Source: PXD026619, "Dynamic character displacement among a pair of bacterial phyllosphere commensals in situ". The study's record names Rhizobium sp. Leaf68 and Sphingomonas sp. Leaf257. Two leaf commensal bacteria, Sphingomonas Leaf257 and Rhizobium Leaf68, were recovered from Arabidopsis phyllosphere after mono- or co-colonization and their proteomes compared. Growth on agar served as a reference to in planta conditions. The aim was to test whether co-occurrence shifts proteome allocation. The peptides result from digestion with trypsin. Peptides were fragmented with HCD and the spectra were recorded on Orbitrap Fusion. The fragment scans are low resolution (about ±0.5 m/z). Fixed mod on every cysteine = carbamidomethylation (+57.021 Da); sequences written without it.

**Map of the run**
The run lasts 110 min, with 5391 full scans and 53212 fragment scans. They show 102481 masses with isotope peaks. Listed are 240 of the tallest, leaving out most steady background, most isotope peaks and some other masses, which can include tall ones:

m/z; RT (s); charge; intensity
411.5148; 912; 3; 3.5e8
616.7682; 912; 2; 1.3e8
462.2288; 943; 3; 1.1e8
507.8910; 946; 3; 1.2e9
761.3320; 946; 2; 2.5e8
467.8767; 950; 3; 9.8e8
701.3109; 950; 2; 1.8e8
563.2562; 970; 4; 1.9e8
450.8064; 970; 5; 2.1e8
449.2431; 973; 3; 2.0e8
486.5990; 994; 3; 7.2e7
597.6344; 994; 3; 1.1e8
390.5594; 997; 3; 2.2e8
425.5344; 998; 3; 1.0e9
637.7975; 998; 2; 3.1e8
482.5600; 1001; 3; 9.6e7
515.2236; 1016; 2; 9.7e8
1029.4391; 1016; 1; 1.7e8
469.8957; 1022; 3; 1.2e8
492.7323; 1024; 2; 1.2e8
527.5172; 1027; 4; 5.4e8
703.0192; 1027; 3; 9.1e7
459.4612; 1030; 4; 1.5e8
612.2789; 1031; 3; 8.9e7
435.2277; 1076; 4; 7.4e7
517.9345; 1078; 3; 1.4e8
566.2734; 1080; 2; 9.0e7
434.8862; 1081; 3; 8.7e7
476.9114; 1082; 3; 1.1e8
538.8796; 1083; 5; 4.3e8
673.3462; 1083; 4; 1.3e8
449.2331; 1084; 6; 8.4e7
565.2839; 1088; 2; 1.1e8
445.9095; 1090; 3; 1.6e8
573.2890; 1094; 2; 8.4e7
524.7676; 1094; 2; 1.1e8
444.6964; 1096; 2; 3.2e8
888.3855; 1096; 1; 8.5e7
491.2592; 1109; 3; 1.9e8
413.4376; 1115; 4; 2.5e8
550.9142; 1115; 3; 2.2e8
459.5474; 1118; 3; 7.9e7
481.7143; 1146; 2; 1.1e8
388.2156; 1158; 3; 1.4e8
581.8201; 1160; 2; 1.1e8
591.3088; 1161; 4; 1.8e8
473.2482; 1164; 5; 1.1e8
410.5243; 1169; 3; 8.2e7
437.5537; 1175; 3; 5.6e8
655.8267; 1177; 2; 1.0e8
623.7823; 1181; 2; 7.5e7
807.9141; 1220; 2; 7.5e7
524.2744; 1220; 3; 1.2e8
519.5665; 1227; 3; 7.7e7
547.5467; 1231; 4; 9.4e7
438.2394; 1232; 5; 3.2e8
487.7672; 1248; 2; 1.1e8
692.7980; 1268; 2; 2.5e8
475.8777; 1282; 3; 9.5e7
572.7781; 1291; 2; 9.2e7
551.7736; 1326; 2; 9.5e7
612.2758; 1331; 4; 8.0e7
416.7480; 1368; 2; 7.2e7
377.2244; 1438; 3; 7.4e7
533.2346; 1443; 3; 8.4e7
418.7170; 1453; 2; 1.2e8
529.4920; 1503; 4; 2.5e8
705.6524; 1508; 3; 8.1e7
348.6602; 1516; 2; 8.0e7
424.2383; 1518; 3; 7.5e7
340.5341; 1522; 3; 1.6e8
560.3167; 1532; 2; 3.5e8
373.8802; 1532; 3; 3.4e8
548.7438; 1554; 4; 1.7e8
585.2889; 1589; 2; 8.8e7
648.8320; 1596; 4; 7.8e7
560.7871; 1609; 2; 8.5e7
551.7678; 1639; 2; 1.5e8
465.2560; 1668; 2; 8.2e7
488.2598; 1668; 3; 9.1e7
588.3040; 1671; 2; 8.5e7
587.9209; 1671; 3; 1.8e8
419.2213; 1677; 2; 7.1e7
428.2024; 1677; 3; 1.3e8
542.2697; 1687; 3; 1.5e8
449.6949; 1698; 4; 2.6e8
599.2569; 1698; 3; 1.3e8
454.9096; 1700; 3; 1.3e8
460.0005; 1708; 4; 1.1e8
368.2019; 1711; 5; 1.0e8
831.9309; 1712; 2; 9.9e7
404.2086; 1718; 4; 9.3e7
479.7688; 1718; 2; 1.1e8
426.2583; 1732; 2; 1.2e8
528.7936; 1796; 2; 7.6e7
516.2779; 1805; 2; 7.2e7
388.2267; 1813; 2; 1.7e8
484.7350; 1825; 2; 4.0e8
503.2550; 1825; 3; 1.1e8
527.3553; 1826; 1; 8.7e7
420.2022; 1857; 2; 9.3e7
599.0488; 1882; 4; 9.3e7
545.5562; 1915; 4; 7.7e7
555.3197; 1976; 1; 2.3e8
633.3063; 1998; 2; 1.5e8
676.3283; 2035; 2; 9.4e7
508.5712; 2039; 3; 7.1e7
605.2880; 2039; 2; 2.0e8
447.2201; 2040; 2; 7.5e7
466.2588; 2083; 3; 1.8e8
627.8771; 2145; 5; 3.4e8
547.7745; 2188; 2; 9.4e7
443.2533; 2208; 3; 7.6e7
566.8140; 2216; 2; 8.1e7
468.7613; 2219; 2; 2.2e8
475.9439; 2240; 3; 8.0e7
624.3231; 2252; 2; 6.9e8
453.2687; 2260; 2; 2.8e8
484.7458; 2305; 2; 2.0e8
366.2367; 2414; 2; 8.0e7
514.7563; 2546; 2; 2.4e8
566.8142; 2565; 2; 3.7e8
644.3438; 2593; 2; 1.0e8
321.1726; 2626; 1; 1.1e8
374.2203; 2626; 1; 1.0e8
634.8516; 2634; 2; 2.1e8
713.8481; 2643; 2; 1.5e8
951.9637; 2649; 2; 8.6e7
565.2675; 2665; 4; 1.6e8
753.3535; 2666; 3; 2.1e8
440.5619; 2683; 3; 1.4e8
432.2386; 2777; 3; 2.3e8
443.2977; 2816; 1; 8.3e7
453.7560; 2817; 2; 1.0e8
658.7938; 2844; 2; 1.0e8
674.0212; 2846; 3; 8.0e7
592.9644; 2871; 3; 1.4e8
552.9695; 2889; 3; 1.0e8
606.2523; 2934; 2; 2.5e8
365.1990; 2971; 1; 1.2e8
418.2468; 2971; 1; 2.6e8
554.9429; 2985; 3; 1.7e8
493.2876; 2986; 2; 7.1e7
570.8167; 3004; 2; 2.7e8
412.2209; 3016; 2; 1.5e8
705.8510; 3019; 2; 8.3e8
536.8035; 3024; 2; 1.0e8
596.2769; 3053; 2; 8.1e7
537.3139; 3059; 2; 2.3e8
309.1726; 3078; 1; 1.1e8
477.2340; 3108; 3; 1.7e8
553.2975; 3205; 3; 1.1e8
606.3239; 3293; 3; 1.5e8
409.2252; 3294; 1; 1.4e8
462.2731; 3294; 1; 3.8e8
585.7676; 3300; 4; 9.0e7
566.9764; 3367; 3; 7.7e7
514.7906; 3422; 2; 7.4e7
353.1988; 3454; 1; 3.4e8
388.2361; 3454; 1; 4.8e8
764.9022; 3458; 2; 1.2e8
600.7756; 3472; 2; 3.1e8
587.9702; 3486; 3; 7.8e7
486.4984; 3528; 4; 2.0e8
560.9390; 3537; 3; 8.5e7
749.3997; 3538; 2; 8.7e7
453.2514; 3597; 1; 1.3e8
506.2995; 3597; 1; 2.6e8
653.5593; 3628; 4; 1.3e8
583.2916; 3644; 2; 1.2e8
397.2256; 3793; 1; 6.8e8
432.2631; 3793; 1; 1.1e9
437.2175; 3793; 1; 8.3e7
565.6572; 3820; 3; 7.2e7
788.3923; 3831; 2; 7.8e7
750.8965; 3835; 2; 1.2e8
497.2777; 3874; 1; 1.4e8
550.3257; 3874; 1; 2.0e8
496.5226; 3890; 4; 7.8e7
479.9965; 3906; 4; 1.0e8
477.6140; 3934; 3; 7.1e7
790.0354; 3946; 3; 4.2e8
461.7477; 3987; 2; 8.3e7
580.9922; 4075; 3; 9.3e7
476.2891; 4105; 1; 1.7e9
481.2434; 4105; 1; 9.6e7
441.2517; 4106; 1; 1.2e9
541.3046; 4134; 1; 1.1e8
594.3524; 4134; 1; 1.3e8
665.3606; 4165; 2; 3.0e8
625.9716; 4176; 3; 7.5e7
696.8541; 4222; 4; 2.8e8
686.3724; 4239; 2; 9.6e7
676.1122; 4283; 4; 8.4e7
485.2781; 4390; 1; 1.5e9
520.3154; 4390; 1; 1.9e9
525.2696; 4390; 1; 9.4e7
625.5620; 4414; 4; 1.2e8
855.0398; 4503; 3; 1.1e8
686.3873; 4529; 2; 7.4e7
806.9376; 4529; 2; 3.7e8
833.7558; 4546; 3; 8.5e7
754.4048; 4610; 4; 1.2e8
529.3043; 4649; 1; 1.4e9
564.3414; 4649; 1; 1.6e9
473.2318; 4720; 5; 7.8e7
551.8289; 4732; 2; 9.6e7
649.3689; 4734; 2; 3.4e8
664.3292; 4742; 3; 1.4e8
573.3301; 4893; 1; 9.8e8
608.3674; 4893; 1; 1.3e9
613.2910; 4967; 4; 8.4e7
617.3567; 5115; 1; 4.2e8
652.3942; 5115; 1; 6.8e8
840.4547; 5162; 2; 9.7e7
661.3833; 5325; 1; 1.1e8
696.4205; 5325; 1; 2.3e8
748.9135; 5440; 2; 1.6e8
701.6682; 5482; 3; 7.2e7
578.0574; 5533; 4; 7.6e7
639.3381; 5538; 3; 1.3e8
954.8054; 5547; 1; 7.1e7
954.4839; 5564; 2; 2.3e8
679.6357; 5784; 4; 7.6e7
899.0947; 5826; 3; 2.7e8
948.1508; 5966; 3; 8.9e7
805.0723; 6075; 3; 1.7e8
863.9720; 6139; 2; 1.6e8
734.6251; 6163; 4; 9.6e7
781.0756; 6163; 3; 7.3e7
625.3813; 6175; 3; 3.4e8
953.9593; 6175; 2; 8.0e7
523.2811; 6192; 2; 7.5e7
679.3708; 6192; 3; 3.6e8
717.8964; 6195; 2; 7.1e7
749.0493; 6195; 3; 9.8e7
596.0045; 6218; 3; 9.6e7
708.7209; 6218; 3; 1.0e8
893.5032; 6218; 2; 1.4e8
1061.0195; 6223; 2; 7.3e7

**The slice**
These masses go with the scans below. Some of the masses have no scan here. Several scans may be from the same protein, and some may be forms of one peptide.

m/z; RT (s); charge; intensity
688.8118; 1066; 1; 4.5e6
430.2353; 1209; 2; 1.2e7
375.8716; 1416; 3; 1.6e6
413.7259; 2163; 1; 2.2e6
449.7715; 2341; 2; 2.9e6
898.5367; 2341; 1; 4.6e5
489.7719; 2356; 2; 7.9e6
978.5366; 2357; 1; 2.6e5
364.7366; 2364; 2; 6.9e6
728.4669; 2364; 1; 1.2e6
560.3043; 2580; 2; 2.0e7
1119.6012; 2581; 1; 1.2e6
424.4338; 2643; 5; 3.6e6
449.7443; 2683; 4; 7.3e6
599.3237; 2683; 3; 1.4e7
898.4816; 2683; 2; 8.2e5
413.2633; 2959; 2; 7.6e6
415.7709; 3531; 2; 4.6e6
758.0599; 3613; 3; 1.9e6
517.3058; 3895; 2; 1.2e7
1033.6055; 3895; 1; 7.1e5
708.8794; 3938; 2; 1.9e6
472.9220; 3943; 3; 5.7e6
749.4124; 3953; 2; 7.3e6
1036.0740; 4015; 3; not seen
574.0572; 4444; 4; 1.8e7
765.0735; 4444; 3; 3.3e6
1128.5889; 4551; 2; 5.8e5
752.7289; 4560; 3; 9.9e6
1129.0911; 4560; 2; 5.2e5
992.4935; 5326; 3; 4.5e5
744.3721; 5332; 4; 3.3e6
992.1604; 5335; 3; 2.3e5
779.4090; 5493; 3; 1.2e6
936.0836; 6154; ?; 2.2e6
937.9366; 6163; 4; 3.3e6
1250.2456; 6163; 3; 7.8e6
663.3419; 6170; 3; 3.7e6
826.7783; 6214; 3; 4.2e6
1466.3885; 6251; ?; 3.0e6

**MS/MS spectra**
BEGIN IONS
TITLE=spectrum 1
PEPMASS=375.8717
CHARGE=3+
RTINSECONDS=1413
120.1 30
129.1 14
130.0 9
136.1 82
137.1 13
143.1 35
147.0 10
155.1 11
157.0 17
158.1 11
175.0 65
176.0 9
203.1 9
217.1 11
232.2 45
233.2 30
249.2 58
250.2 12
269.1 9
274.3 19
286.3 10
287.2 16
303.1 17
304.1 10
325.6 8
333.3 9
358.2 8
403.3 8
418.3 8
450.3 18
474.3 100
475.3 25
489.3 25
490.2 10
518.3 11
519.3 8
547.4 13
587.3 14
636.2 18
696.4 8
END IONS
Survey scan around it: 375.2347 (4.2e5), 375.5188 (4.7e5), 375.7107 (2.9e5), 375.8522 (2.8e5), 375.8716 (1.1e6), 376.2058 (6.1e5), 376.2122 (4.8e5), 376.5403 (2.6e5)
Sequence: no reliable match

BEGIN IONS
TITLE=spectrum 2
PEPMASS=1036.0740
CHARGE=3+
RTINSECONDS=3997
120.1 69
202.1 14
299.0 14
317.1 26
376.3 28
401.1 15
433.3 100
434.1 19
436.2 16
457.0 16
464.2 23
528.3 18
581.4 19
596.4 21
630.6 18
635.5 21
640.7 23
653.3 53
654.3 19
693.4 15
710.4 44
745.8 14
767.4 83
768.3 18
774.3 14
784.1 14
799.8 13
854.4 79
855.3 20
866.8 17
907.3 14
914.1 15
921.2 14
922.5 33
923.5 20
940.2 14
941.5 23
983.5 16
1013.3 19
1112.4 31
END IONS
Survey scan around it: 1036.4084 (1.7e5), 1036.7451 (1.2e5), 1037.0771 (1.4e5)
Sequence: no reliable match

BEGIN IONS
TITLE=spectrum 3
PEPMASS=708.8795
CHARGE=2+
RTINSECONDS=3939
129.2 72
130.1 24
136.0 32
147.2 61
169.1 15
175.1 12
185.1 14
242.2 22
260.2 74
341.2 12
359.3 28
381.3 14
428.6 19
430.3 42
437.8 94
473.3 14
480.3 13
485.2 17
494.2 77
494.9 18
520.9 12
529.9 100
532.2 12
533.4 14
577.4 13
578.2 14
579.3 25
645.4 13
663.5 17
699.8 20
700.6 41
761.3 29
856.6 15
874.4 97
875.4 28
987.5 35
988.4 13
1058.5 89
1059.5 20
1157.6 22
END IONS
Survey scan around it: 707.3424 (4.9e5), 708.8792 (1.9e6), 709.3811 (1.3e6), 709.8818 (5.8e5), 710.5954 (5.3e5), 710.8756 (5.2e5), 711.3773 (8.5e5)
Sequence: CRDEAELIAVLK (99%)
Protein: Aldehyde dehydrogenase (NADP(+)) (N4G62_05150, A0ABU5LN93, Sphingomonas sanguinis)
Interpreted peaks:
147.2 → y1
260.2 → y2
359.3 → y3
430.3 → y4
856.6 → y8
761.3 → b6
381.3 → b6++
874.4 → b7
437.8 → b7++
987.5 → b8
494.2 → b8++
1058.5 → b9
529.9 → b9++
1157.6 → b10
579.3 → b10++
129.2 → y1-H2O
242.2 → y2-H2O
341.2 → y3-H2O
699.8 → prec-H2O++
875.4 → b7 isotope
988.4 → b8 isotope
1059.5 → b9 isotope

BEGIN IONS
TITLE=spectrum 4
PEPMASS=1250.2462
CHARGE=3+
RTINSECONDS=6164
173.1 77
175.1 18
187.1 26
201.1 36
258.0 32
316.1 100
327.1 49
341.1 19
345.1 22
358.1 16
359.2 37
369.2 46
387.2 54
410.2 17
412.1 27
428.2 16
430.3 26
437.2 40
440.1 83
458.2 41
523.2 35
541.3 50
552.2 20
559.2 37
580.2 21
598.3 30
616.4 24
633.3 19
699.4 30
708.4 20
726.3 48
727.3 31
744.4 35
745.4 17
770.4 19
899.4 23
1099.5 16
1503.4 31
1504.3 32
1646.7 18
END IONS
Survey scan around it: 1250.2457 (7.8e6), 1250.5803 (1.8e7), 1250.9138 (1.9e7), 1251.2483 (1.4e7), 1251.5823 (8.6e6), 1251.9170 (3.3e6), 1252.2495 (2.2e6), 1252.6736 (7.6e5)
Sequence: SIDAATGQPVGDAFAVHGPADVEAACAAAEEAFDVYR (90%)
Protein: a variant or close relative of Aldehyde dehydrogenase (NADP(+)) (N4G62_05150, A0ABU5LN93, Sphingomonas sanguinis)
Interpreted peaks:
175.1 → y1
437.2 → y3
552.2 → y4
699.4 → y5
770.4 → y6
899.4 → y7
1099.5 → y9
1503.4 → y29++
1646.7 → y32++
201.1 → b2
316.1 → b3
387.2 → b4
458.2 → b5
559.2 → b6
616.4 → b7
744.4 → b8
369.2 → b4-H2O
440.1 → b5-H2O
541.3 → b6-H2O
598.3 → b7-H2O
726.3 → b8-H2O
173.1 → a2
359.2 → a4
430.3 → a5
745.4 → b8 isotope

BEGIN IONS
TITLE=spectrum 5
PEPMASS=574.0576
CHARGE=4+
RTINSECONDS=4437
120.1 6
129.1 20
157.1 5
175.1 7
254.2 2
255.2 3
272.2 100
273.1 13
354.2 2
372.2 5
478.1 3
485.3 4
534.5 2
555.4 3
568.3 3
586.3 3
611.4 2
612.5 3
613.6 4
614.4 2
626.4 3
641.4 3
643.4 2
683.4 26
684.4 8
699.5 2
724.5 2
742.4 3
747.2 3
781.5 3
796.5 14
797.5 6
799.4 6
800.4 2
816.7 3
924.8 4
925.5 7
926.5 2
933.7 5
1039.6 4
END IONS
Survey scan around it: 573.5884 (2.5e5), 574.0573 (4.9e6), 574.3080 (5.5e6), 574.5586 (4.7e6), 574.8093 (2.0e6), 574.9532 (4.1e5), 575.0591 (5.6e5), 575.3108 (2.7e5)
Sequence: GVFSHLTGPSNELGAALVRDPR (90%)
Protein: Aldehyde dehydrogenase (NADP(+)) (N4G62_05150, A0ABU5LN93, Sphingomonas sanguinis)
Interpreted peaks:
175.1 → y1
272.2 → y2
534.5 → y10++
157.1 → b2
641.4 → b6
742.4 → b7
799.4 → b8
254.2 → y2-H2O
255.2 → y2-NH3
724.5 → b7-H2O
781.5 → b8-H2O
129.1 → a2
120.1 → imm(F)
800.4 → b8 isotope

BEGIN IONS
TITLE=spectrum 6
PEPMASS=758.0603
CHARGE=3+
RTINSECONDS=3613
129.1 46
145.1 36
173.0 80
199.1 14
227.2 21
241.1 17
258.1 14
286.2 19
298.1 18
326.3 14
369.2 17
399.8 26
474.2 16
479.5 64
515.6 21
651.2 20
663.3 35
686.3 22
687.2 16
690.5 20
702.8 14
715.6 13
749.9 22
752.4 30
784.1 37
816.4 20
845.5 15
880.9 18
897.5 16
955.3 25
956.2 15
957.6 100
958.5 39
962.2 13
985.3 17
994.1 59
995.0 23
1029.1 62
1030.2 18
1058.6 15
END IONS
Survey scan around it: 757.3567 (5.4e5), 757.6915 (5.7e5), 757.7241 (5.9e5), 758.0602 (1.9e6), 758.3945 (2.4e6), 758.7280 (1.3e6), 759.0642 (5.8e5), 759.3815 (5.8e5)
Sequence: TALPEAAAQTM[+15.9949]LTPGIHAAYTK (90%)
Protein: Aldehyde dehydrogenase (NADP(+)) (N4G62_05150, A0ABU5LN93, Sphingomonas sanguinis)
Interpreted peaks:
690.5 → y6
957.6 → y9
479.5 → y9++
1058.6 → y10
474.2 → y13+++
845.5 → y16++
880.9 → y17++
994.1 → y19++
663.3 → y19+++
173.0 → b2
286.2 → b3
129.1 → y1-H2O
145.1 → a2
258.1 → a3
752.4 → prec-H2O+++
958.5 → y9 isotope

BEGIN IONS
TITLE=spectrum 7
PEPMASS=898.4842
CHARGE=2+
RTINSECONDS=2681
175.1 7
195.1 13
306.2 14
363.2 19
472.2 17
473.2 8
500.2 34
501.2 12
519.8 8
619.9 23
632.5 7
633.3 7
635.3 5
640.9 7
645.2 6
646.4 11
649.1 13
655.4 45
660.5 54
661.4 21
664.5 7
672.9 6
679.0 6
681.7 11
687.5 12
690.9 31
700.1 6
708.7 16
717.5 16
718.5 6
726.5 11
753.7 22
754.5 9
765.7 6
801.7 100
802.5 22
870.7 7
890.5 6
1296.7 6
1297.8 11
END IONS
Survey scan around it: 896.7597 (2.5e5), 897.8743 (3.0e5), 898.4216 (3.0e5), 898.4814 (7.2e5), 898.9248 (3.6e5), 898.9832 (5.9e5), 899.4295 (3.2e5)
Sequence: GHPAHPQTGALVAAAIER (60%)
Protein: Aldehyde dehydrogenase (NADP(+)) (N4G62_05150, A0ABU5LN93, Sphingomonas sanguinis), if the peptide is right
Interpreted peaks:
175.1 → y1
1296.7 → y13
649.1 → y13++
717.5 → y14++
801.7 → y16++
195.1 → b2
363.2 → b4
500.2 → b5
472.2 → a5
501.2 → b5 isotope

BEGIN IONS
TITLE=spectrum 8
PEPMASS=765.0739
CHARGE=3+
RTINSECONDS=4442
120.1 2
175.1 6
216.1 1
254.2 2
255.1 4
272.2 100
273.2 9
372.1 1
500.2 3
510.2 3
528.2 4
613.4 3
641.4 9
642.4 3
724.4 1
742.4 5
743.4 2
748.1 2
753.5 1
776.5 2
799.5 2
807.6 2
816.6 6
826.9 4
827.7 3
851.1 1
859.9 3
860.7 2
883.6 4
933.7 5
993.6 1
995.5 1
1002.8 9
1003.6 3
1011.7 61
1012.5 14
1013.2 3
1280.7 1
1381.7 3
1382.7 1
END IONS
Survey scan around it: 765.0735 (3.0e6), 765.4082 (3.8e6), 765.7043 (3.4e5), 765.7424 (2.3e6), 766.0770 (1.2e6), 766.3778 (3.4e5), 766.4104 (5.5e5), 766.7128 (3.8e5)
The same neutral mass as scan 5, in a different charge state and at about the same time. The peaks in common include that scan's b6, b7, b8, y1 and y2.
Sequence: GVFSHLTGPSNELGAALVRDPR (90%)
Protein: Aldehyde dehydrogenase (NADP(+)) (N4G62_05150, A0ABU5LN93, Sphingomonas sanguinis)
Interpreted peaks:
175.1 → y1
272.2 → y2
776.5 → y15++
883.6 → y17++
528.2 → b5
641.4 → b6
742.4 → b7
799.5 → b8
1011.7 → b20++
254.2 → y2-H2O
255.1 → y2-NH3
510.2 → b5-H2O
1002.8 → b20-H2O++
500.2 → a5
613.4 → a6
120.1 → imm(F)
743.4 → b7 isotope

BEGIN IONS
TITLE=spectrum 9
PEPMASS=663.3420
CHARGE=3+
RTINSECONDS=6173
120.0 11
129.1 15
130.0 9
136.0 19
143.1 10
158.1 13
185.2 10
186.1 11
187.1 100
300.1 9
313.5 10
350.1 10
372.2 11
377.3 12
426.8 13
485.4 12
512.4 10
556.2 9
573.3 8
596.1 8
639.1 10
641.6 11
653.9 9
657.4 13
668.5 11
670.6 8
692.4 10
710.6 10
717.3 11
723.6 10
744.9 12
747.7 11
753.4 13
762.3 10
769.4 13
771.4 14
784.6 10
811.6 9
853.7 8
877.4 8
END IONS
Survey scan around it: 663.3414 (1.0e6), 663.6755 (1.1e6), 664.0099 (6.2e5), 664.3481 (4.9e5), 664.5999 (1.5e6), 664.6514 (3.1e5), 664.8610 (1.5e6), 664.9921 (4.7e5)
Sequence: NAGELAQSVVAALREEYPA (90%)
Protein: ParA family protein (HKX05_05250, A0A7Y7UT77, Sphingomonas sanguinis)
Interpreted peaks:
187.1 → y2
350.1 → y3
877.4 → y7
717.3 → y13++
186.1 → b2
372.2 → b4
771.4 → b8
753.4 → b8-H2O
426.8 → b9-H2O++
158.1 → a2
485.4 → b10++ or b5
556.2 → b6 or b12++
657.4 → prec-H2O+++
136.0 → imm(Y)

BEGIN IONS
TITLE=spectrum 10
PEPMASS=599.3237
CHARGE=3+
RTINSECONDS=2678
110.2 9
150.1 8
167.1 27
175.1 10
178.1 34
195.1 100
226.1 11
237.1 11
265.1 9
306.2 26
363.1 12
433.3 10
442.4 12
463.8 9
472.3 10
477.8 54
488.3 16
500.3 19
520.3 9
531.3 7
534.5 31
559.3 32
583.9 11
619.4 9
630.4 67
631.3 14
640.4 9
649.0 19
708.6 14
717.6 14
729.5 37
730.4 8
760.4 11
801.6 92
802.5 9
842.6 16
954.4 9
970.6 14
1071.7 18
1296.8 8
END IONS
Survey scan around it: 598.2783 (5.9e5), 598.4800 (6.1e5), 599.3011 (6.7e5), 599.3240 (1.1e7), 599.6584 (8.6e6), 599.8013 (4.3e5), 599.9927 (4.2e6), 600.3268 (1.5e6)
Sequence: GHPAHPQTGALVAAAIER (99%)
Protein: Aldehyde dehydrogenase (NADP(+)) (N4G62_05150, A0ABU5LN93, Sphingomonas sanguinis)
Interpreted peaks:
175.1 → y1
488.3 → y4
559.3 → y5
630.4 → y6
729.5 → y7
842.6 → y8
970.6 → y10
1071.7 → y11
1296.8 → y13
649.0 → y13++
717.6 → y14++
801.6 → y16++
195.1 → b2
500.3 → b5
442.4 → b9++
954.4 → b10
477.8 → b10++
534.5 → b11++
583.9 → b12++
619.4 → b13++
708.6 → y14-H2O++
433.3 → b9-H2O++
167.1 → a2
472.3 → a5
363.1 → b4 or b7++
110.2 → imm(H)
631.3 → y6 isotope
730.4 → y7 isotope

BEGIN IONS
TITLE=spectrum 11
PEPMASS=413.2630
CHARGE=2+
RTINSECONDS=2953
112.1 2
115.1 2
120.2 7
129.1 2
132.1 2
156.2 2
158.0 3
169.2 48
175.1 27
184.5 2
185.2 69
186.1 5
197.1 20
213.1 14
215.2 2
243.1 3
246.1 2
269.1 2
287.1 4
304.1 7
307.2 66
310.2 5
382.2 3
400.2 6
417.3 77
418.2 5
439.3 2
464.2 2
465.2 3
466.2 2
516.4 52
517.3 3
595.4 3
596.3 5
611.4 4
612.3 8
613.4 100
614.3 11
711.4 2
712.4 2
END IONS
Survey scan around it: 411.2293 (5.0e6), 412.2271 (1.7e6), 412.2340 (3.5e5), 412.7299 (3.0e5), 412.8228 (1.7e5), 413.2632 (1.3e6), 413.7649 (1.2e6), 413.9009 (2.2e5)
Sequence: LVPVLER (99%)
Protein: Aldehyde dehydrogenase (NADP(+)) (N4G62_05150, A0ABU5LN93, Sphingomonas sanguinis)
Interpreted peaks:
175.1 → y1
304.1 → y2
417.3 → y3
516.4 → y4
613.4 → y5
307.2 → y5++
712.4 → y6
213.1 → b2
310.2 → b3
158.0 → y1-NH3
287.1 → y2-NH3
400.2 → y3-NH3
595.4 → y5-H2O
596.3 → y5-NH3
185.2 → a2
418.2 → y3 isotope
517.3 → y4 isotope
614.3 → y5 isotope

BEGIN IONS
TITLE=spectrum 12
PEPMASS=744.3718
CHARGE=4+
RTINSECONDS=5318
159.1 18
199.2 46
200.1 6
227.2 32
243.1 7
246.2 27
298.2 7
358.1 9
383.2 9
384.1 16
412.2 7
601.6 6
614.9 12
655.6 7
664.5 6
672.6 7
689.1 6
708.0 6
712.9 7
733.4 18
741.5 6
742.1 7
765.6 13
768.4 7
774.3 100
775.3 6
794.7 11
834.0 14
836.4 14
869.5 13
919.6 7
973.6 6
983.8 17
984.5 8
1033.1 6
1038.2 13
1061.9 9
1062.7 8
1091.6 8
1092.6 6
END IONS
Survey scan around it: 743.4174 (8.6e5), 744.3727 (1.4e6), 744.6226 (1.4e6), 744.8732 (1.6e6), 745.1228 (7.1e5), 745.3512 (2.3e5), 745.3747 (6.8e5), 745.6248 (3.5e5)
Sequence: ILANGWPTGVEVAHAMVHGGPFPSTSDAR (99%)
Protein: Aldehyde dehydrogenase (NADP(+)) (N4G62_05150, A0ABU5LN93, Sphingomonas sanguinis)
Interpreted peaks:
246.2 → y2
733.4 → y7
1091.6 → y11
614.9 → y12++
664.5 → y13++
765.6 → y15++
834.0 → y16++
869.5 → y17++
983.8 → y19++
1033.1 → y20++
689.1 → y20+++
1061.9 → y21++
774.3 → y23+++
227.2 → b2
298.2 → b3
412.2 → b4
199.2 → a2
836.4 → y24+++ or b8-NH3
159.1 → imm(W)
1092.6 → y11 isotope

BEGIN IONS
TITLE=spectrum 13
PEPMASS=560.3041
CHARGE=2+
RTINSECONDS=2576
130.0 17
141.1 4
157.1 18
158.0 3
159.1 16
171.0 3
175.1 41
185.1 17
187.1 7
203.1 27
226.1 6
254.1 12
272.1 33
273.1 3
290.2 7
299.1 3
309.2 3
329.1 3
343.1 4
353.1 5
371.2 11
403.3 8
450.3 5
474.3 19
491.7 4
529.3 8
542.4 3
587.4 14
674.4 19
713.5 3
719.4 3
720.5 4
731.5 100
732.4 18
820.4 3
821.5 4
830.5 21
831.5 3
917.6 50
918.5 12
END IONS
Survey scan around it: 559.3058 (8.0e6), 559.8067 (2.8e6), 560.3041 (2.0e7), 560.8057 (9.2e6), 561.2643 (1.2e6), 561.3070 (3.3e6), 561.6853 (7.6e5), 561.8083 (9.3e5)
Sequence: TTSVGSLAIDR (99%)
Protein: Aldehyde dehydrogenase (NADP(+)) (N4G62_05150, A0ABU5LN93, Sphingomonas sanguinis)
Interpreted peaks:
403.3 → y3
474.3 → y4
587.4 → y5
674.4 → y6
731.5 → y7
917.6 → y9
203.1 → b2
157.1 → y1-H2O
713.5 → y7-H2O
450.3 → y9-H2O++
185.1 → b2-H2O
272.1 → b3-H2O
371.2 → b4-H2O
175.1 → y1 or a2
830.5 → y8 or b9
732.4 → y7 isotope
918.5 → y9 isotope

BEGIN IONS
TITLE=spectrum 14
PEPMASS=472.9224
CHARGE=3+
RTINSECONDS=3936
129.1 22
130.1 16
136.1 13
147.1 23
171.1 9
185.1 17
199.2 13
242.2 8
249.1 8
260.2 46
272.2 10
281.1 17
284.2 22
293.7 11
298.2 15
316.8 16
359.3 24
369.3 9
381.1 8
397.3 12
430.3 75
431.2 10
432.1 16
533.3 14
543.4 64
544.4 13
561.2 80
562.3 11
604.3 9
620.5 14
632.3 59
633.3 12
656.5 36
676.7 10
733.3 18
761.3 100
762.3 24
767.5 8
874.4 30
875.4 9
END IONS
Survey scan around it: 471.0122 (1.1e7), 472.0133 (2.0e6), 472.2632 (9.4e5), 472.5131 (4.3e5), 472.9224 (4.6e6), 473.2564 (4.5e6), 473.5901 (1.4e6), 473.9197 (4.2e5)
The same neutral mass as scan 3, in a different charge state and at about the same time. The peaks in common include scan 3's b6, b6++, b7, y1, y2, y3 and y4.
Sequence: CRDEAELIAVLK (99%)
Protein: Aldehyde dehydrogenase (NADP(+)) (N4G62_05150, A0ABU5LN93, Sphingomonas sanguinis)
Interpreted peaks:
147.1 → y1
260.2 → y2
359.3 → y3
430.3 → y4
543.4 → y5
656.5 → y6
432.1 → b3
561.2 → b4
281.1 → b4++
632.3 → b5
316.8 → b5++
761.3 → b6
381.1 → b6++
874.4 → b7
129.1 → y1-H2O
242.2 → y2-H2O
767.5 → y7-H2O
272.2 → y5++ or b4-H2O++
431.2 → y4 isotope
544.4 → y5 isotope
562.3 → b4 isotope
633.3 → b5 isotope
762.3 → b6 isotope
875.4 → b7 isotope

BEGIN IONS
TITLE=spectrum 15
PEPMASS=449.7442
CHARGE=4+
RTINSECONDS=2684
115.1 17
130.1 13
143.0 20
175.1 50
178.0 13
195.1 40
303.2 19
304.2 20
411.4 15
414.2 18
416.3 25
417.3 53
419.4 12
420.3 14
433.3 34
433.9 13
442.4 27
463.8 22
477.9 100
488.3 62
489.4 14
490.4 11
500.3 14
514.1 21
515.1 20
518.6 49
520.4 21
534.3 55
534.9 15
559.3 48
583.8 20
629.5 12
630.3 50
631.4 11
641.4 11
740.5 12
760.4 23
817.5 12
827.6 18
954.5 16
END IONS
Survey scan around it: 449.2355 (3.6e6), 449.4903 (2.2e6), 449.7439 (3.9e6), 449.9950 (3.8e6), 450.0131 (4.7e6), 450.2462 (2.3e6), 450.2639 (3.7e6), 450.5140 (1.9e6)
The same neutral mass as scan 10, at another charge and at about the same time. Recurring here: scan 10's b10, b10++, b11++, b12++, y1, y4, y5 and y6.
Sequence: GHPAHPQTGALVAAAIER (99%)
Protein: Aldehyde dehydrogenase (NADP(+)) (N4G62_05150, A0ABU5LN93, Sphingomonas sanguinis)
Interpreted peaks:
175.1 → y1
304.2 → y2
417.3 → y3
488.3 → y4
559.3 → y5
630.3 → y6
195.1 → b2
500.3 → b5
442.4 → b9++
954.5 → b10
477.9 → b10++
534.3 → b11++
583.8 → b12++
433.3 → b9-H2O++
489.4 → y4 isotope
631.4 → y6 isotope

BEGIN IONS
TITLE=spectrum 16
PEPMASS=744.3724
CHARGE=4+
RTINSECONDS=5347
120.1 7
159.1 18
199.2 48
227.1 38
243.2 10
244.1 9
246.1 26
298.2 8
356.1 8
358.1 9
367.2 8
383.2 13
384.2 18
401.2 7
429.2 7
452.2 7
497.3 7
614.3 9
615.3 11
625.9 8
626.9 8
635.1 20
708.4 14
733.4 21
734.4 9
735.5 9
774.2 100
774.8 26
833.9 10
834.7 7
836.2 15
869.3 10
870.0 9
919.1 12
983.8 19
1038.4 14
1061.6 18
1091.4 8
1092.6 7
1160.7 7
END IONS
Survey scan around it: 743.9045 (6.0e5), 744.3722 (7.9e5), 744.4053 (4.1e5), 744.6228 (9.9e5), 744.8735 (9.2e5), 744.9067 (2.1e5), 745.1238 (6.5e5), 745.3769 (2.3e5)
The same precursor as scan 12 and at about the same time. The peaks in common include that scan's y2, y7, y11, y16++, y17++, y19++, y21++ and y23+++.
Sequence: ILANGWPTGVEVAHAMVHGGPFPSTSDAR (90%)
Protein: Aldehyde dehydrogenase (NADP(+)) (N4G62_05150, A0ABU5LN93, Sphingomonas sanguinis)
Interpreted peaks:
246.1 → y2
733.4 → y7
367.2 → y7++
1091.4 → y11
833.9 → y16++
869.3 → y17++
919.1 → y18++
983.8 → y19++
1061.6 → y21++
708.4 → y21+++
1160.7 → y23++
774.2 → y23+++
836.2 → y24+++
227.1 → b2
298.2 → b3
452.2 → b5-NH3
199.2 → a2
384.2 → a4
120.1 → imm(F)
159.1 → imm(W)
734.4 → y7 isotope
1092.6 → y11 isotope

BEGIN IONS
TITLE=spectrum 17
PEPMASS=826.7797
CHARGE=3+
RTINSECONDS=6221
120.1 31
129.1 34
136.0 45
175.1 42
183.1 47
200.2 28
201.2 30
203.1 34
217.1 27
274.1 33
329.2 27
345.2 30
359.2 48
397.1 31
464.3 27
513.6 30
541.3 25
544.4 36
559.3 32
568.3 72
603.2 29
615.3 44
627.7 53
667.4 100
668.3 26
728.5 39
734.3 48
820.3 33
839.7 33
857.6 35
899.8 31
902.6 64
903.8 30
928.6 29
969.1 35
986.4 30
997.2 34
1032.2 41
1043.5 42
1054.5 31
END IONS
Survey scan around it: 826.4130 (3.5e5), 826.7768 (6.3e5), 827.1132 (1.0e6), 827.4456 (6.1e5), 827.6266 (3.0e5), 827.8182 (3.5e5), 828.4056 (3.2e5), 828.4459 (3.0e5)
Sequence: SHMVLVPFNLSPIDAELAAQAVR (99%)
Protein: ParA family protein (HKX05_05250, A0A7Y7UT77, Sphingomonas sanguinis)
Interpreted peaks:
175.1 → y1
274.1 → y2
345.2 → y3
544.4 → y5
615.3 → y6
728.5 → y7
857.6 → y8
928.6 → y9
1043.5 → y10
627.7 → y12++
568.3 → b5
667.4 → b6
120.1 → imm(F)
668.3 → b6 isotope

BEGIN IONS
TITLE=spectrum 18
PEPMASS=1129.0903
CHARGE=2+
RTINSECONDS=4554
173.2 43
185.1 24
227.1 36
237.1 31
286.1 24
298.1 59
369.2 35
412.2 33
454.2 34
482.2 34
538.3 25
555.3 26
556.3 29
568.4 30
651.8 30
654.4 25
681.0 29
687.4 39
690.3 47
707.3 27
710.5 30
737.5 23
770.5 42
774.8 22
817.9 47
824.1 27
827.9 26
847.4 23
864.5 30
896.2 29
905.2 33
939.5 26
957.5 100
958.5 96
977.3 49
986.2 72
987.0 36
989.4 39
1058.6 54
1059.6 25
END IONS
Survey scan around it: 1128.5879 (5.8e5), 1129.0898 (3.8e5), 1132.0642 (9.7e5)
Sequence: TALPEAAAQTMLTPGIHAAYTK with an M+1 precursor (90%)
Protein: Aldehyde dehydrogenase (NADP(+)) (N4G62_05150, A0ABU5LN93, Sphingomonas sanguinis)
Interpreted peaks:
482.2 → y4
690.3 → y6
957.5 → y9
1058.6 → y10
651.8 → y12++
986.2 → y19++
173.2 → b2
286.1 → b3
654.4 → b7
939.5 → y9-H2O
707.3 → b8-H2O
555.3 → a6
1059.6 → y10 isotope

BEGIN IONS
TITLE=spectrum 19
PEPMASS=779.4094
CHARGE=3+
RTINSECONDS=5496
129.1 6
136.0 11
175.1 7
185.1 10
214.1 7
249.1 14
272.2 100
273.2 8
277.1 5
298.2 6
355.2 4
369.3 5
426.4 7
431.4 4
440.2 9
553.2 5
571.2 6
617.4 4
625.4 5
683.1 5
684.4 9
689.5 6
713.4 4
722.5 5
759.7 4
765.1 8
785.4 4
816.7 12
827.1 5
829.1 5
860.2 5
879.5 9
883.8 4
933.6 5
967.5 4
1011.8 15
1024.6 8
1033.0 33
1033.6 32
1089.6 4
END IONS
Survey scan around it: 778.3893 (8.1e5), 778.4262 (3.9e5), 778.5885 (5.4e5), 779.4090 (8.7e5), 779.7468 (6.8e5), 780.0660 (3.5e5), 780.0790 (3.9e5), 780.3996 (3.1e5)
Sequence: [+43.0058]-GVFSHLTGPSNELGAALVRDPR (30%)
Protein: Aldehyde dehydrogenase (NADP(+)) (N4G62_05150, A0ABU5LN93, Sphingomonas sanguinis), if the peptide is right
Interpreted peaks:
175.1 → y1
272.2 → y2
827.1 → y16++
883.8 → y17++
571.2 → b5
684.4 → b6
785.4 → b7
1033.0 → b20++
625.4 → y5-NH3
879.5 → y8-H2O
553.2 → b5-H2O

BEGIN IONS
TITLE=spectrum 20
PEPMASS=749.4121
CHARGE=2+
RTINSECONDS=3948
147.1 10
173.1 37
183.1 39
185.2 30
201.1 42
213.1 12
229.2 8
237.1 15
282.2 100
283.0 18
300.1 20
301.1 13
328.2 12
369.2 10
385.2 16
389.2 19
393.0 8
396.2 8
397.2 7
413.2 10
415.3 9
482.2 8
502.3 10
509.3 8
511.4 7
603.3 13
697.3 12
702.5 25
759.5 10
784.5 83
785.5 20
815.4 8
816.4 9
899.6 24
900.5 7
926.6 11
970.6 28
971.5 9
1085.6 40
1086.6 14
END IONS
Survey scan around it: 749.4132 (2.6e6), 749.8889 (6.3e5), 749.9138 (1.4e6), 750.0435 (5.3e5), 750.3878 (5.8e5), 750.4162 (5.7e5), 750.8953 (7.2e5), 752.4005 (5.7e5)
Sequence: VTVIDADPNAIIEK (99%)
Protein: ParA family protein (HKX05_05250, A0A7Y7UT77, Sphingomonas sanguinis)
Interpreted peaks:
147.1 → y1
389.2 → y3
502.3 → y4
784.5 → y7
393.0 → y7++
899.6 → y8
970.6 → y9
1085.6 → y10
201.1 → b2
300.1 → b3
413.2 → b4
183.1 → b2-H2O
282.2 → b3-H2O
396.2 → b4-NH3
511.4 → b5-NH3
173.1 → a2
385.2 → a4
785.5 → y7 isotope
900.5 → y8 isotope
971.5 → y9 isotope
1086.6 → y10 isotope

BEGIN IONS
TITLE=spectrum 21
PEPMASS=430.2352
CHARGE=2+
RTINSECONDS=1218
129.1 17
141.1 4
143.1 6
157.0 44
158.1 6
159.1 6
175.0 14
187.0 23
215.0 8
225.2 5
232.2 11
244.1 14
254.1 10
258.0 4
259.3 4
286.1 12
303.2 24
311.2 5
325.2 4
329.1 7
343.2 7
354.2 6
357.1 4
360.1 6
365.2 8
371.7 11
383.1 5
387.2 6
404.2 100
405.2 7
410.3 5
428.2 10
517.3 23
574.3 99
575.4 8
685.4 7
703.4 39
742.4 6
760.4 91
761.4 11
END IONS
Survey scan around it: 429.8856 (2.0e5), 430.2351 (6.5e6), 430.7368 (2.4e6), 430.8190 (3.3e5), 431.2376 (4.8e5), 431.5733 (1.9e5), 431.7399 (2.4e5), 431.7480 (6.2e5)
Sequence: VGEGITAGR (99%)
Protein: Aldehyde dehydrogenase (NADP(+)) (N4G62_05150, A0ABU5LN93, Sphingomonas sanguinis)
Interpreted peaks:
175.0 → y1
232.2 → y2
303.2 → y3
404.2 → y4
517.3 → y5
259.3 → y5++
574.3 → y6
703.4 → y7
760.4 → y8
157.0 → b2
286.1 → b3
343.2 → b4
215.0 → y2-NH3
387.2 → y4-NH3
742.4 → y8-H2O
371.7 → y8-H2O++
325.2 → b4-H2O
129.1 → a2
428.2 → a5
405.2 → y4 isotope
575.4 → y6 isotope
761.4 → y8 isotope

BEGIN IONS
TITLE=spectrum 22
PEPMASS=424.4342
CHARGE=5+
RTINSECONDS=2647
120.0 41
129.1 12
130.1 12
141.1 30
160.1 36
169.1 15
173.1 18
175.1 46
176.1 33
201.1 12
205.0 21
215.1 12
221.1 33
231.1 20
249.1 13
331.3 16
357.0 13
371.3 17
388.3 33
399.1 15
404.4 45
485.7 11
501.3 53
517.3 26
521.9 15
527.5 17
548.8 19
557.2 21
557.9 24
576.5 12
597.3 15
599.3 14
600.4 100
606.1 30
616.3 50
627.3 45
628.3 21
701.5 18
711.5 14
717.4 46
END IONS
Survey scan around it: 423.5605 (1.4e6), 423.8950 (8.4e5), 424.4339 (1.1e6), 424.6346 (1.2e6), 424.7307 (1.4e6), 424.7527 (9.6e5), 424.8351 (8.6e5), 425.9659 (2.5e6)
Sequence: no reliable match

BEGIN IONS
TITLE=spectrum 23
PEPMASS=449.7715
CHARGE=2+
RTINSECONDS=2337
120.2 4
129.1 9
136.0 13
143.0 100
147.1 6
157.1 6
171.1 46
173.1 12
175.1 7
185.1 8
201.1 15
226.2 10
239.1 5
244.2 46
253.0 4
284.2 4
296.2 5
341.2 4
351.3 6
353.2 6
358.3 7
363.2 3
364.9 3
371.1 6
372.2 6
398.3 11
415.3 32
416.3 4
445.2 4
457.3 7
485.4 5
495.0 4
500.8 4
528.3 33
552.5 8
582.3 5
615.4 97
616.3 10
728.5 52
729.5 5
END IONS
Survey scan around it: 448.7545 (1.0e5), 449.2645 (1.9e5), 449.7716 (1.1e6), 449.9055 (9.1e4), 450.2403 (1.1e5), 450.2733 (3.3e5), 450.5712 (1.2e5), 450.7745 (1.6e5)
Sequence: AVISIGNPK (99%)
Protein: ParA family protein (HKX05_05250, A0A7Y7UT77, Sphingomonas sanguinis)
Interpreted peaks:
147.1 → y1
244.2 → y2
358.3 → y3
415.3 → y4
528.3 → y5
615.4 → y6
728.5 → y7
364.9 → y7++
171.1 → b2
284.2 → b3
129.1 → y1-H2O
226.2 → y2-H2O
341.2 → y3-NH3
398.3 → y4-NH3
353.2 → b4-H2O
143.0 → a2
416.3 → y4 isotope
616.3 → y6 isotope
729.5 → y7 isotope

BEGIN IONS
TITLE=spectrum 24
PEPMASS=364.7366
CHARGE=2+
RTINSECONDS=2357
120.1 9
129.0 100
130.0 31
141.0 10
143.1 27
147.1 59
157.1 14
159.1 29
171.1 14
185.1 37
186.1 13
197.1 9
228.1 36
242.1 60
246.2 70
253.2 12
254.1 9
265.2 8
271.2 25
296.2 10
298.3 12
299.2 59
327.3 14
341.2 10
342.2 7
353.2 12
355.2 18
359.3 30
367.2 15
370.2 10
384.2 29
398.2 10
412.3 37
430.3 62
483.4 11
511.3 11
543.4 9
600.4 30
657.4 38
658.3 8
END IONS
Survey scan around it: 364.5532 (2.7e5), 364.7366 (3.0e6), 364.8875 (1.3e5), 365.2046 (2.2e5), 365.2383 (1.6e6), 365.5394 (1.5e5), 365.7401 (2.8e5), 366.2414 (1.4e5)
Sequence: AGGLALVK (99%)
Protein: Aldehyde dehydrogenase (NADP(+)) (N4G62_05150, A0ABU5LN93, Sphingomonas sanguinis)
Interpreted peaks:
147.1 → y1
246.2 → y2
359.3 → y3
430.3 → y4
543.4 → y5
600.4 → y6
657.4 → y7
129.0 → b2
186.1 → b3
299.2 → b4
370.2 → b5
483.4 → b6
228.1 → y2-H2O
341.2 → y3-H2O
271.2 → a4
658.3 → y7 isotope

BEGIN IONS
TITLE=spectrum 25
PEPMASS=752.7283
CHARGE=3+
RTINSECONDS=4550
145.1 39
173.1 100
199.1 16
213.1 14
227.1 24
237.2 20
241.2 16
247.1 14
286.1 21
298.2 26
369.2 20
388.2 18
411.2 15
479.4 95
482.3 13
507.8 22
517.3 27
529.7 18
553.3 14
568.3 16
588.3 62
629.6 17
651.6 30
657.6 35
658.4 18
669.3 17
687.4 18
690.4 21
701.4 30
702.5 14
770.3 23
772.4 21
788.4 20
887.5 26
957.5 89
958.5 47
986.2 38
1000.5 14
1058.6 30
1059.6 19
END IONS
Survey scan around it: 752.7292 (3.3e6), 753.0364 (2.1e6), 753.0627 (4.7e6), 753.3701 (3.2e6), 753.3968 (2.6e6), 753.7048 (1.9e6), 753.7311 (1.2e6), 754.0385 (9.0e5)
Relative to scan 6, the neutral mass is about 16.00 Da lighter. Shared peaks include scan 6's b2, b3, y6, y9, y9++ and y10. Moved by the same mass, divided by the ion's charge: scan 6's y19++ to 986.2, y19+++ to 657.6.
Sequence: TALPEAAAQTMLTPGIHAAYTK (90%)
Protein: Aldehyde dehydrogenase (NADP(+)) (N4G62_05150, A0ABU5LN93, Sphingomonas sanguinis)
Interpreted peaks:
411.2 → y3
482.3 → y4
553.3 → y5
690.4 → y6
957.5 → y9
479.4 → y9++
1058.6 → y10
986.2 → y19++
657.6 → y19+++
173.1 → b2
286.1 → b3
145.1 → a2
958.5 → y9 isotope
1059.6 → y10 isotope

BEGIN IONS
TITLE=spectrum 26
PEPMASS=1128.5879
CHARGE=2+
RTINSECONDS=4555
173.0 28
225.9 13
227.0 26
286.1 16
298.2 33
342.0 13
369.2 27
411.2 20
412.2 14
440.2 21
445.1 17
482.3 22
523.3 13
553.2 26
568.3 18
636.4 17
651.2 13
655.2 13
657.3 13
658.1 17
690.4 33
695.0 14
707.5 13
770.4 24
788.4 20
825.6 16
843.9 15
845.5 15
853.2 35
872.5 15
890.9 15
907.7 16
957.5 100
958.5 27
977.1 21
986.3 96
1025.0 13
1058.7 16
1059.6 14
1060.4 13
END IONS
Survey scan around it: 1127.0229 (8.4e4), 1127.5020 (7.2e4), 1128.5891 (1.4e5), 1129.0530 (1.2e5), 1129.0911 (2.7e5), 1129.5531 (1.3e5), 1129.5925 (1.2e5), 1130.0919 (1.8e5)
The same neutral mass as scan 25, at another charge and at about the same time. Shared peaks include that scan's b3, y3, y4, y5, y6, y9, y10 and y19++.
Sequence: TALPEAAAQTMLTPGIHAAYTK (90%)
Protein: Aldehyde dehydrogenase (NADP(+)) (N4G62_05150, A0ABU5LN93, Sphingomonas sanguinis)
Interpreted peaks:
411.2 → y3
482.3 → y4
553.2 → y5
690.4 → y6
957.5 → y9
1058.7 → y10
986.3 → y19++
173.0 → b2
286.1 → b3
853.2 → b9
636.4 → b7-H2O
707.5 → b8-H2O
825.6 → a9
958.5 → y9 isotope
1059.6 → y10 isotope

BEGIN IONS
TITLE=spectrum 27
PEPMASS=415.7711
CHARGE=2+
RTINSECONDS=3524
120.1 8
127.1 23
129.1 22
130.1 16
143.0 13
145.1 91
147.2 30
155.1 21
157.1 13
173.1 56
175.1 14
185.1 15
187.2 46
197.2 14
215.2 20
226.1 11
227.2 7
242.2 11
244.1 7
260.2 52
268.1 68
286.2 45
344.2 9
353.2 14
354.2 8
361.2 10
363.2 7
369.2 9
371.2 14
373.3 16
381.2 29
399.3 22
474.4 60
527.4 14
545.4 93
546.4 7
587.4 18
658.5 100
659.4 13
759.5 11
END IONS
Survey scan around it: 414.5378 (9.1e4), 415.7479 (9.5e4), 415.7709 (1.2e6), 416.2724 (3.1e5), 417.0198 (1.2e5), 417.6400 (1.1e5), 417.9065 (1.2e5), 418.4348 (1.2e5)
Sequence: ATLATILK (99%)
Protein: Fasciclin domain-containing protein (N4G62_00525, A0ABU5LKQ1, Sphingomonas sanguinis)
Interpreted peaks:
147.2 → y1
260.2 → y2
373.3 → y3
474.4 → y4
545.4 → y5
658.5 → y6
759.5 → y7
173.1 → b2
286.2 → b3
129.1 → y1-H2O
242.2 → y2-H2O
527.4 → y5-H2O
155.1 → b2-H2O
268.1 → b3-H2O
145.1 → a2
546.4 → y5 isotope
659.4 → y6 isotope

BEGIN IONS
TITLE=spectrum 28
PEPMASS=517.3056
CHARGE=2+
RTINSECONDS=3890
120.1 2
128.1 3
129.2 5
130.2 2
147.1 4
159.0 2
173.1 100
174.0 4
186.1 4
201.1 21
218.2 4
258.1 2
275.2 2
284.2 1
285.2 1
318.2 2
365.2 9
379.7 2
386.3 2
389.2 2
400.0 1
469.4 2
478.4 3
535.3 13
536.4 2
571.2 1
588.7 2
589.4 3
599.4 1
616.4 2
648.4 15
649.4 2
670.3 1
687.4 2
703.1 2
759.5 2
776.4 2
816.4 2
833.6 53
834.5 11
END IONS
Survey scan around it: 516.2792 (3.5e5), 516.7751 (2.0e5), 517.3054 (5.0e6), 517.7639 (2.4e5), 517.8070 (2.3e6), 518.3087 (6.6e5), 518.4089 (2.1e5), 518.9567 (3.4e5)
Sequence: TVGQLGLFAK (99%)
Protein: Aldehyde dehydrogenase (NADP(+)) (N4G62_05150, A0ABU5LN93, Sphingomonas sanguinis)
Interpreted peaks:
147.1 → y1
218.2 → y2
365.2 → y3
478.4 → y4
535.3 → y5
648.4 → y6
776.4 → y7
833.6 → y8
201.1 → b2
129.2 → y1-H2O
759.5 → y7-NH3
173.1 → a2
536.4 → y5 isotope
649.4 → y6 isotope
834.5 → y8 isotope

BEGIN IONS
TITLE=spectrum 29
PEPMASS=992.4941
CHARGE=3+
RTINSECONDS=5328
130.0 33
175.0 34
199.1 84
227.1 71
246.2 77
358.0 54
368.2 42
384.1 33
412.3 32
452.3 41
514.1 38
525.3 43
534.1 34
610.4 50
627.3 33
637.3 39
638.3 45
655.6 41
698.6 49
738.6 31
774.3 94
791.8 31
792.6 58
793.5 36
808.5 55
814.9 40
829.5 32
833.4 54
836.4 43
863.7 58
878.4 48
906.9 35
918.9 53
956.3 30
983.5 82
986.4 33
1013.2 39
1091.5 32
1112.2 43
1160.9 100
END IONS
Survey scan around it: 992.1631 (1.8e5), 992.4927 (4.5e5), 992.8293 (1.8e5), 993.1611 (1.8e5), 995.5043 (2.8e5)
Sequence: ILANGWPTGVEVAHAMVHGGPFPSTSDAR with an M+1 precursor (90%)
Protein: Aldehyde dehydrogenase (NADP(+)) (N4G62_05150, A0ABU5LN93, Sphingomonas sanguinis)
Interpreted peaks:
175.0 → y1
246.2 → y2
1091.5 → y11
918.9 → y18++
983.5 → y19++
1112.2 → y22++
1160.9 → y23++
774.3 → y23+++
227.1 → b2
412.3 → b4
199.1 → a2
836.4 → y24+++ or b8-NH3
986.4 → prec-H2O+++

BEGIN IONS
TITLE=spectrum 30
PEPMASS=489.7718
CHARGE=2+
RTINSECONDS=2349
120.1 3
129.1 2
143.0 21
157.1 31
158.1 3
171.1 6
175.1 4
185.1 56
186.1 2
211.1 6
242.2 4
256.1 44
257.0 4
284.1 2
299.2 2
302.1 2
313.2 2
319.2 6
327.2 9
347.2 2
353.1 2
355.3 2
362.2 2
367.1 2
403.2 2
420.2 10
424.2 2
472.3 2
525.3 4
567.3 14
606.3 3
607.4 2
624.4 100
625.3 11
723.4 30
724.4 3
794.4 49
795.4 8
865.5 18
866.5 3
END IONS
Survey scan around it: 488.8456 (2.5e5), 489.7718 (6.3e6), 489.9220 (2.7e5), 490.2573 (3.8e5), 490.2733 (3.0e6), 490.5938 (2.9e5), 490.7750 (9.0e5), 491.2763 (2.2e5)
Sequence: IAAVGFTGSR (99%)
Protein: Aldehyde dehydrogenase (NADP(+)) (N4G62_05150, A0ABU5LN93, Sphingomonas sanguinis)
Interpreted peaks:
175.1 → y1
319.2 → y3
420.2 → y4
567.3 → y5
624.4 → y6
723.4 → y7
362.2 → y7++
794.4 → y8
865.5 → y9
185.1 → b2
256.1 → b3
355.3 → b4
302.1 → y3-NH3
403.2 → y4-NH3
606.3 → y6-H2O
424.2 → y9-H2O++
327.2 → a4
157.1 → a2 or y1-H2O
120.1 → imm(F)
625.3 → y6 isotope
724.4 → y7 isotope
795.4 → y8 isotope
866.5 → y9 isotope

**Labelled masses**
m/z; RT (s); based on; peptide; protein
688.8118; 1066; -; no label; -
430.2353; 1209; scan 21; VGEGITAGR; Aldehyde dehydrogenase (NADP(+)) (A0ABU5LN93)
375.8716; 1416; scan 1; no label; -
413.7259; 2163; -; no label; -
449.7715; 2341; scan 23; AVISIGNPK; ParA family protein (A0A7Y7UT77)
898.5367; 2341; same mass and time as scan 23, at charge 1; AVISIGNPK; ParA family protein (A0A7Y7UT77)
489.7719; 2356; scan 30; IAAVGFTGSR; Aldehyde dehydrogenase (NADP(+)) (A0ABU5LN93)
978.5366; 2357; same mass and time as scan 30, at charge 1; IAAVGFTGSR; Aldehyde dehydrogenase (NADP(+)) (A0ABU5LN93)
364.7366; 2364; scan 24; AGGLALVK; Aldehyde dehydrogenase (NADP(+)) (A0ABU5LN93)
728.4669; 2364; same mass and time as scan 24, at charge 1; AGGLALVK; Aldehyde dehydrogenase (NADP(+)) (A0ABU5LN93)
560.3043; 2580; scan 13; TTSVGSLAIDR; Aldehyde dehydrogenase (NADP(+)) (A0ABU5LN93)
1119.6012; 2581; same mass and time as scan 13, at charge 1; TTSVGSLAIDR; Aldehyde dehydrogenase (NADP(+)) (A0ABU5LN93)
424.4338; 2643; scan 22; no label; -
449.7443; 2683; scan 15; GHPAHPQTGALVAAAIER; Aldehyde dehydrogenase (NADP(+)) (A0ABU5LN93)
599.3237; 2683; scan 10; GHPAHPQTGALVAAAIER; Aldehyde dehydrogenase (NADP(+)) (A0ABU5LN93)
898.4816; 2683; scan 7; GHPAHPQTGALVAAAIER (uncertain); Aldehyde dehydrogenase (NADP(+)) (A0ABU5LN93), if the peptide is right
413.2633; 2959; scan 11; LVPVLER; Aldehyde dehydrogenase (NADP(+)) (A0ABU5LN93)
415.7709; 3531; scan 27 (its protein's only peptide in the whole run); ATLATILK; Fasciclin domain-containing protein (A0ABU5LKQ1) (rests on one peptide)
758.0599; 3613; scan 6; TALPEAAAQTM[+15.9949]LTPGIHAAYTK; Aldehyde dehydrogenase (NADP(+)) (A0ABU5LN93)
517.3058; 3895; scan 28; TVGQLGLFAK; Aldehyde dehydrogenase (NADP(+)) (A0ABU5LN93)
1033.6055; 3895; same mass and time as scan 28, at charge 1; TVGQLGLFAK; Aldehyde dehydrogenase (NADP(+)) (A0ABU5LN93)
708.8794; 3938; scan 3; CRDEAELIAVLK; Aldehyde dehydrogenase (NADP(+)) (A0ABU5LN93)
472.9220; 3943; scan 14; CRDEAELIAVLK; Aldehyde dehydrogenase (NADP(+)) (A0ABU5LN93)
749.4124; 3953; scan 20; VTVIDADPNAIIEK; ParA family protein (A0A7Y7UT77)
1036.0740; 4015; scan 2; no label; -
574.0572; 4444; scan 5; GVFSHLTGPSNELGAALVRDPR; Aldehyde dehydrogenase (NADP(+)) (A0ABU5LN93)
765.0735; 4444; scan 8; GVFSHLTGPSNELGAALVRDPR; Aldehyde dehydrogenase (NADP(+)) (A0ABU5LN93)
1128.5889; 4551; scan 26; TALPEAAAQTMLTPGIHAAYTK; Aldehyde dehydrogenase (NADP(+)) (A0ABU5LN93)
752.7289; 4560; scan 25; TALPEAAAQTMLTPGIHAAYTK; Aldehyde dehydrogenase (NADP(+)) (A0ABU5LN93)
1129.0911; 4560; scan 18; TALPEAAAQTMLTPGIHAAYTK with an M+1 precursor; Aldehyde dehydrogenase (NADP(+)) (A0ABU5LN93)
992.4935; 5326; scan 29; ILANGWPTGVEVAHAMVHGGPFPSTSDAR with an M+1 precursor; Aldehyde dehydrogenase (NADP(+)) (A0ABU5LN93)
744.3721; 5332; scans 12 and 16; ILANGWPTGVEVAHAMVHGGPFPSTSDAR; Aldehyde dehydrogenase (NADP(+)) (A0ABU5LN93)
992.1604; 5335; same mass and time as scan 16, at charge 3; ILANGWPTGVEVAHAMVHGGPFPSTSDAR; Aldehyde dehydrogenase (NADP(+)) (A0ABU5LN93)
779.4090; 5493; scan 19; [+43.0058]-GVFSHLTGPSNELGAALVRDPR (only a guess); Aldehyde dehydrogenase (NADP(+)) (A0ABU5LN93), if the peptide is right
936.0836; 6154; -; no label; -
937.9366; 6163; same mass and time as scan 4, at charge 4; SIDAATGQPVGDAFAVHGPADVEAACAAAEEAFDVYR; a variant or close relative of Aldehyde dehydrogenase (NADP(+)) (A0ABU5LN93)
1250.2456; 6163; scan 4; SIDAATGQPVGDAFAVHGPADVEAACAAAEEAFDVYR; a variant or close relative of Aldehyde dehydrogenase (NADP(+)) (A0ABU5LN93)
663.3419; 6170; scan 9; NAGELAQSVVAALREEYPA; ParA family protein (A0A7Y7UT77)
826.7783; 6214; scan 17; SHMVLVPFNLSPIDAELAAQAVR; ParA family protein (A0A7Y7UT77)
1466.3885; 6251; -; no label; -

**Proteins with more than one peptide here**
- Scans 3, 4, 5, 6, 8, 10, 11, 12, 13, 14, 15, 16, 18, 21, 24, 25, 26, 28, 29 and 30: 12 peptides of Aldehyde dehydrogenase (NADP(+)) (N4G62_05150, A0ABU5LN93, Sphingomonas sanguinis) or of its close relatives. Scans 7 and 19 may belong here too.
- Scans 9, 17, 20 and 23: 4 peptides of ParA family protein (HKX05_05250, A0A7Y7UT77, Sphingomonas sanguinis). These scans cover residues 2-10, 33-46, 104-126 and 209-227 of its 227 residues.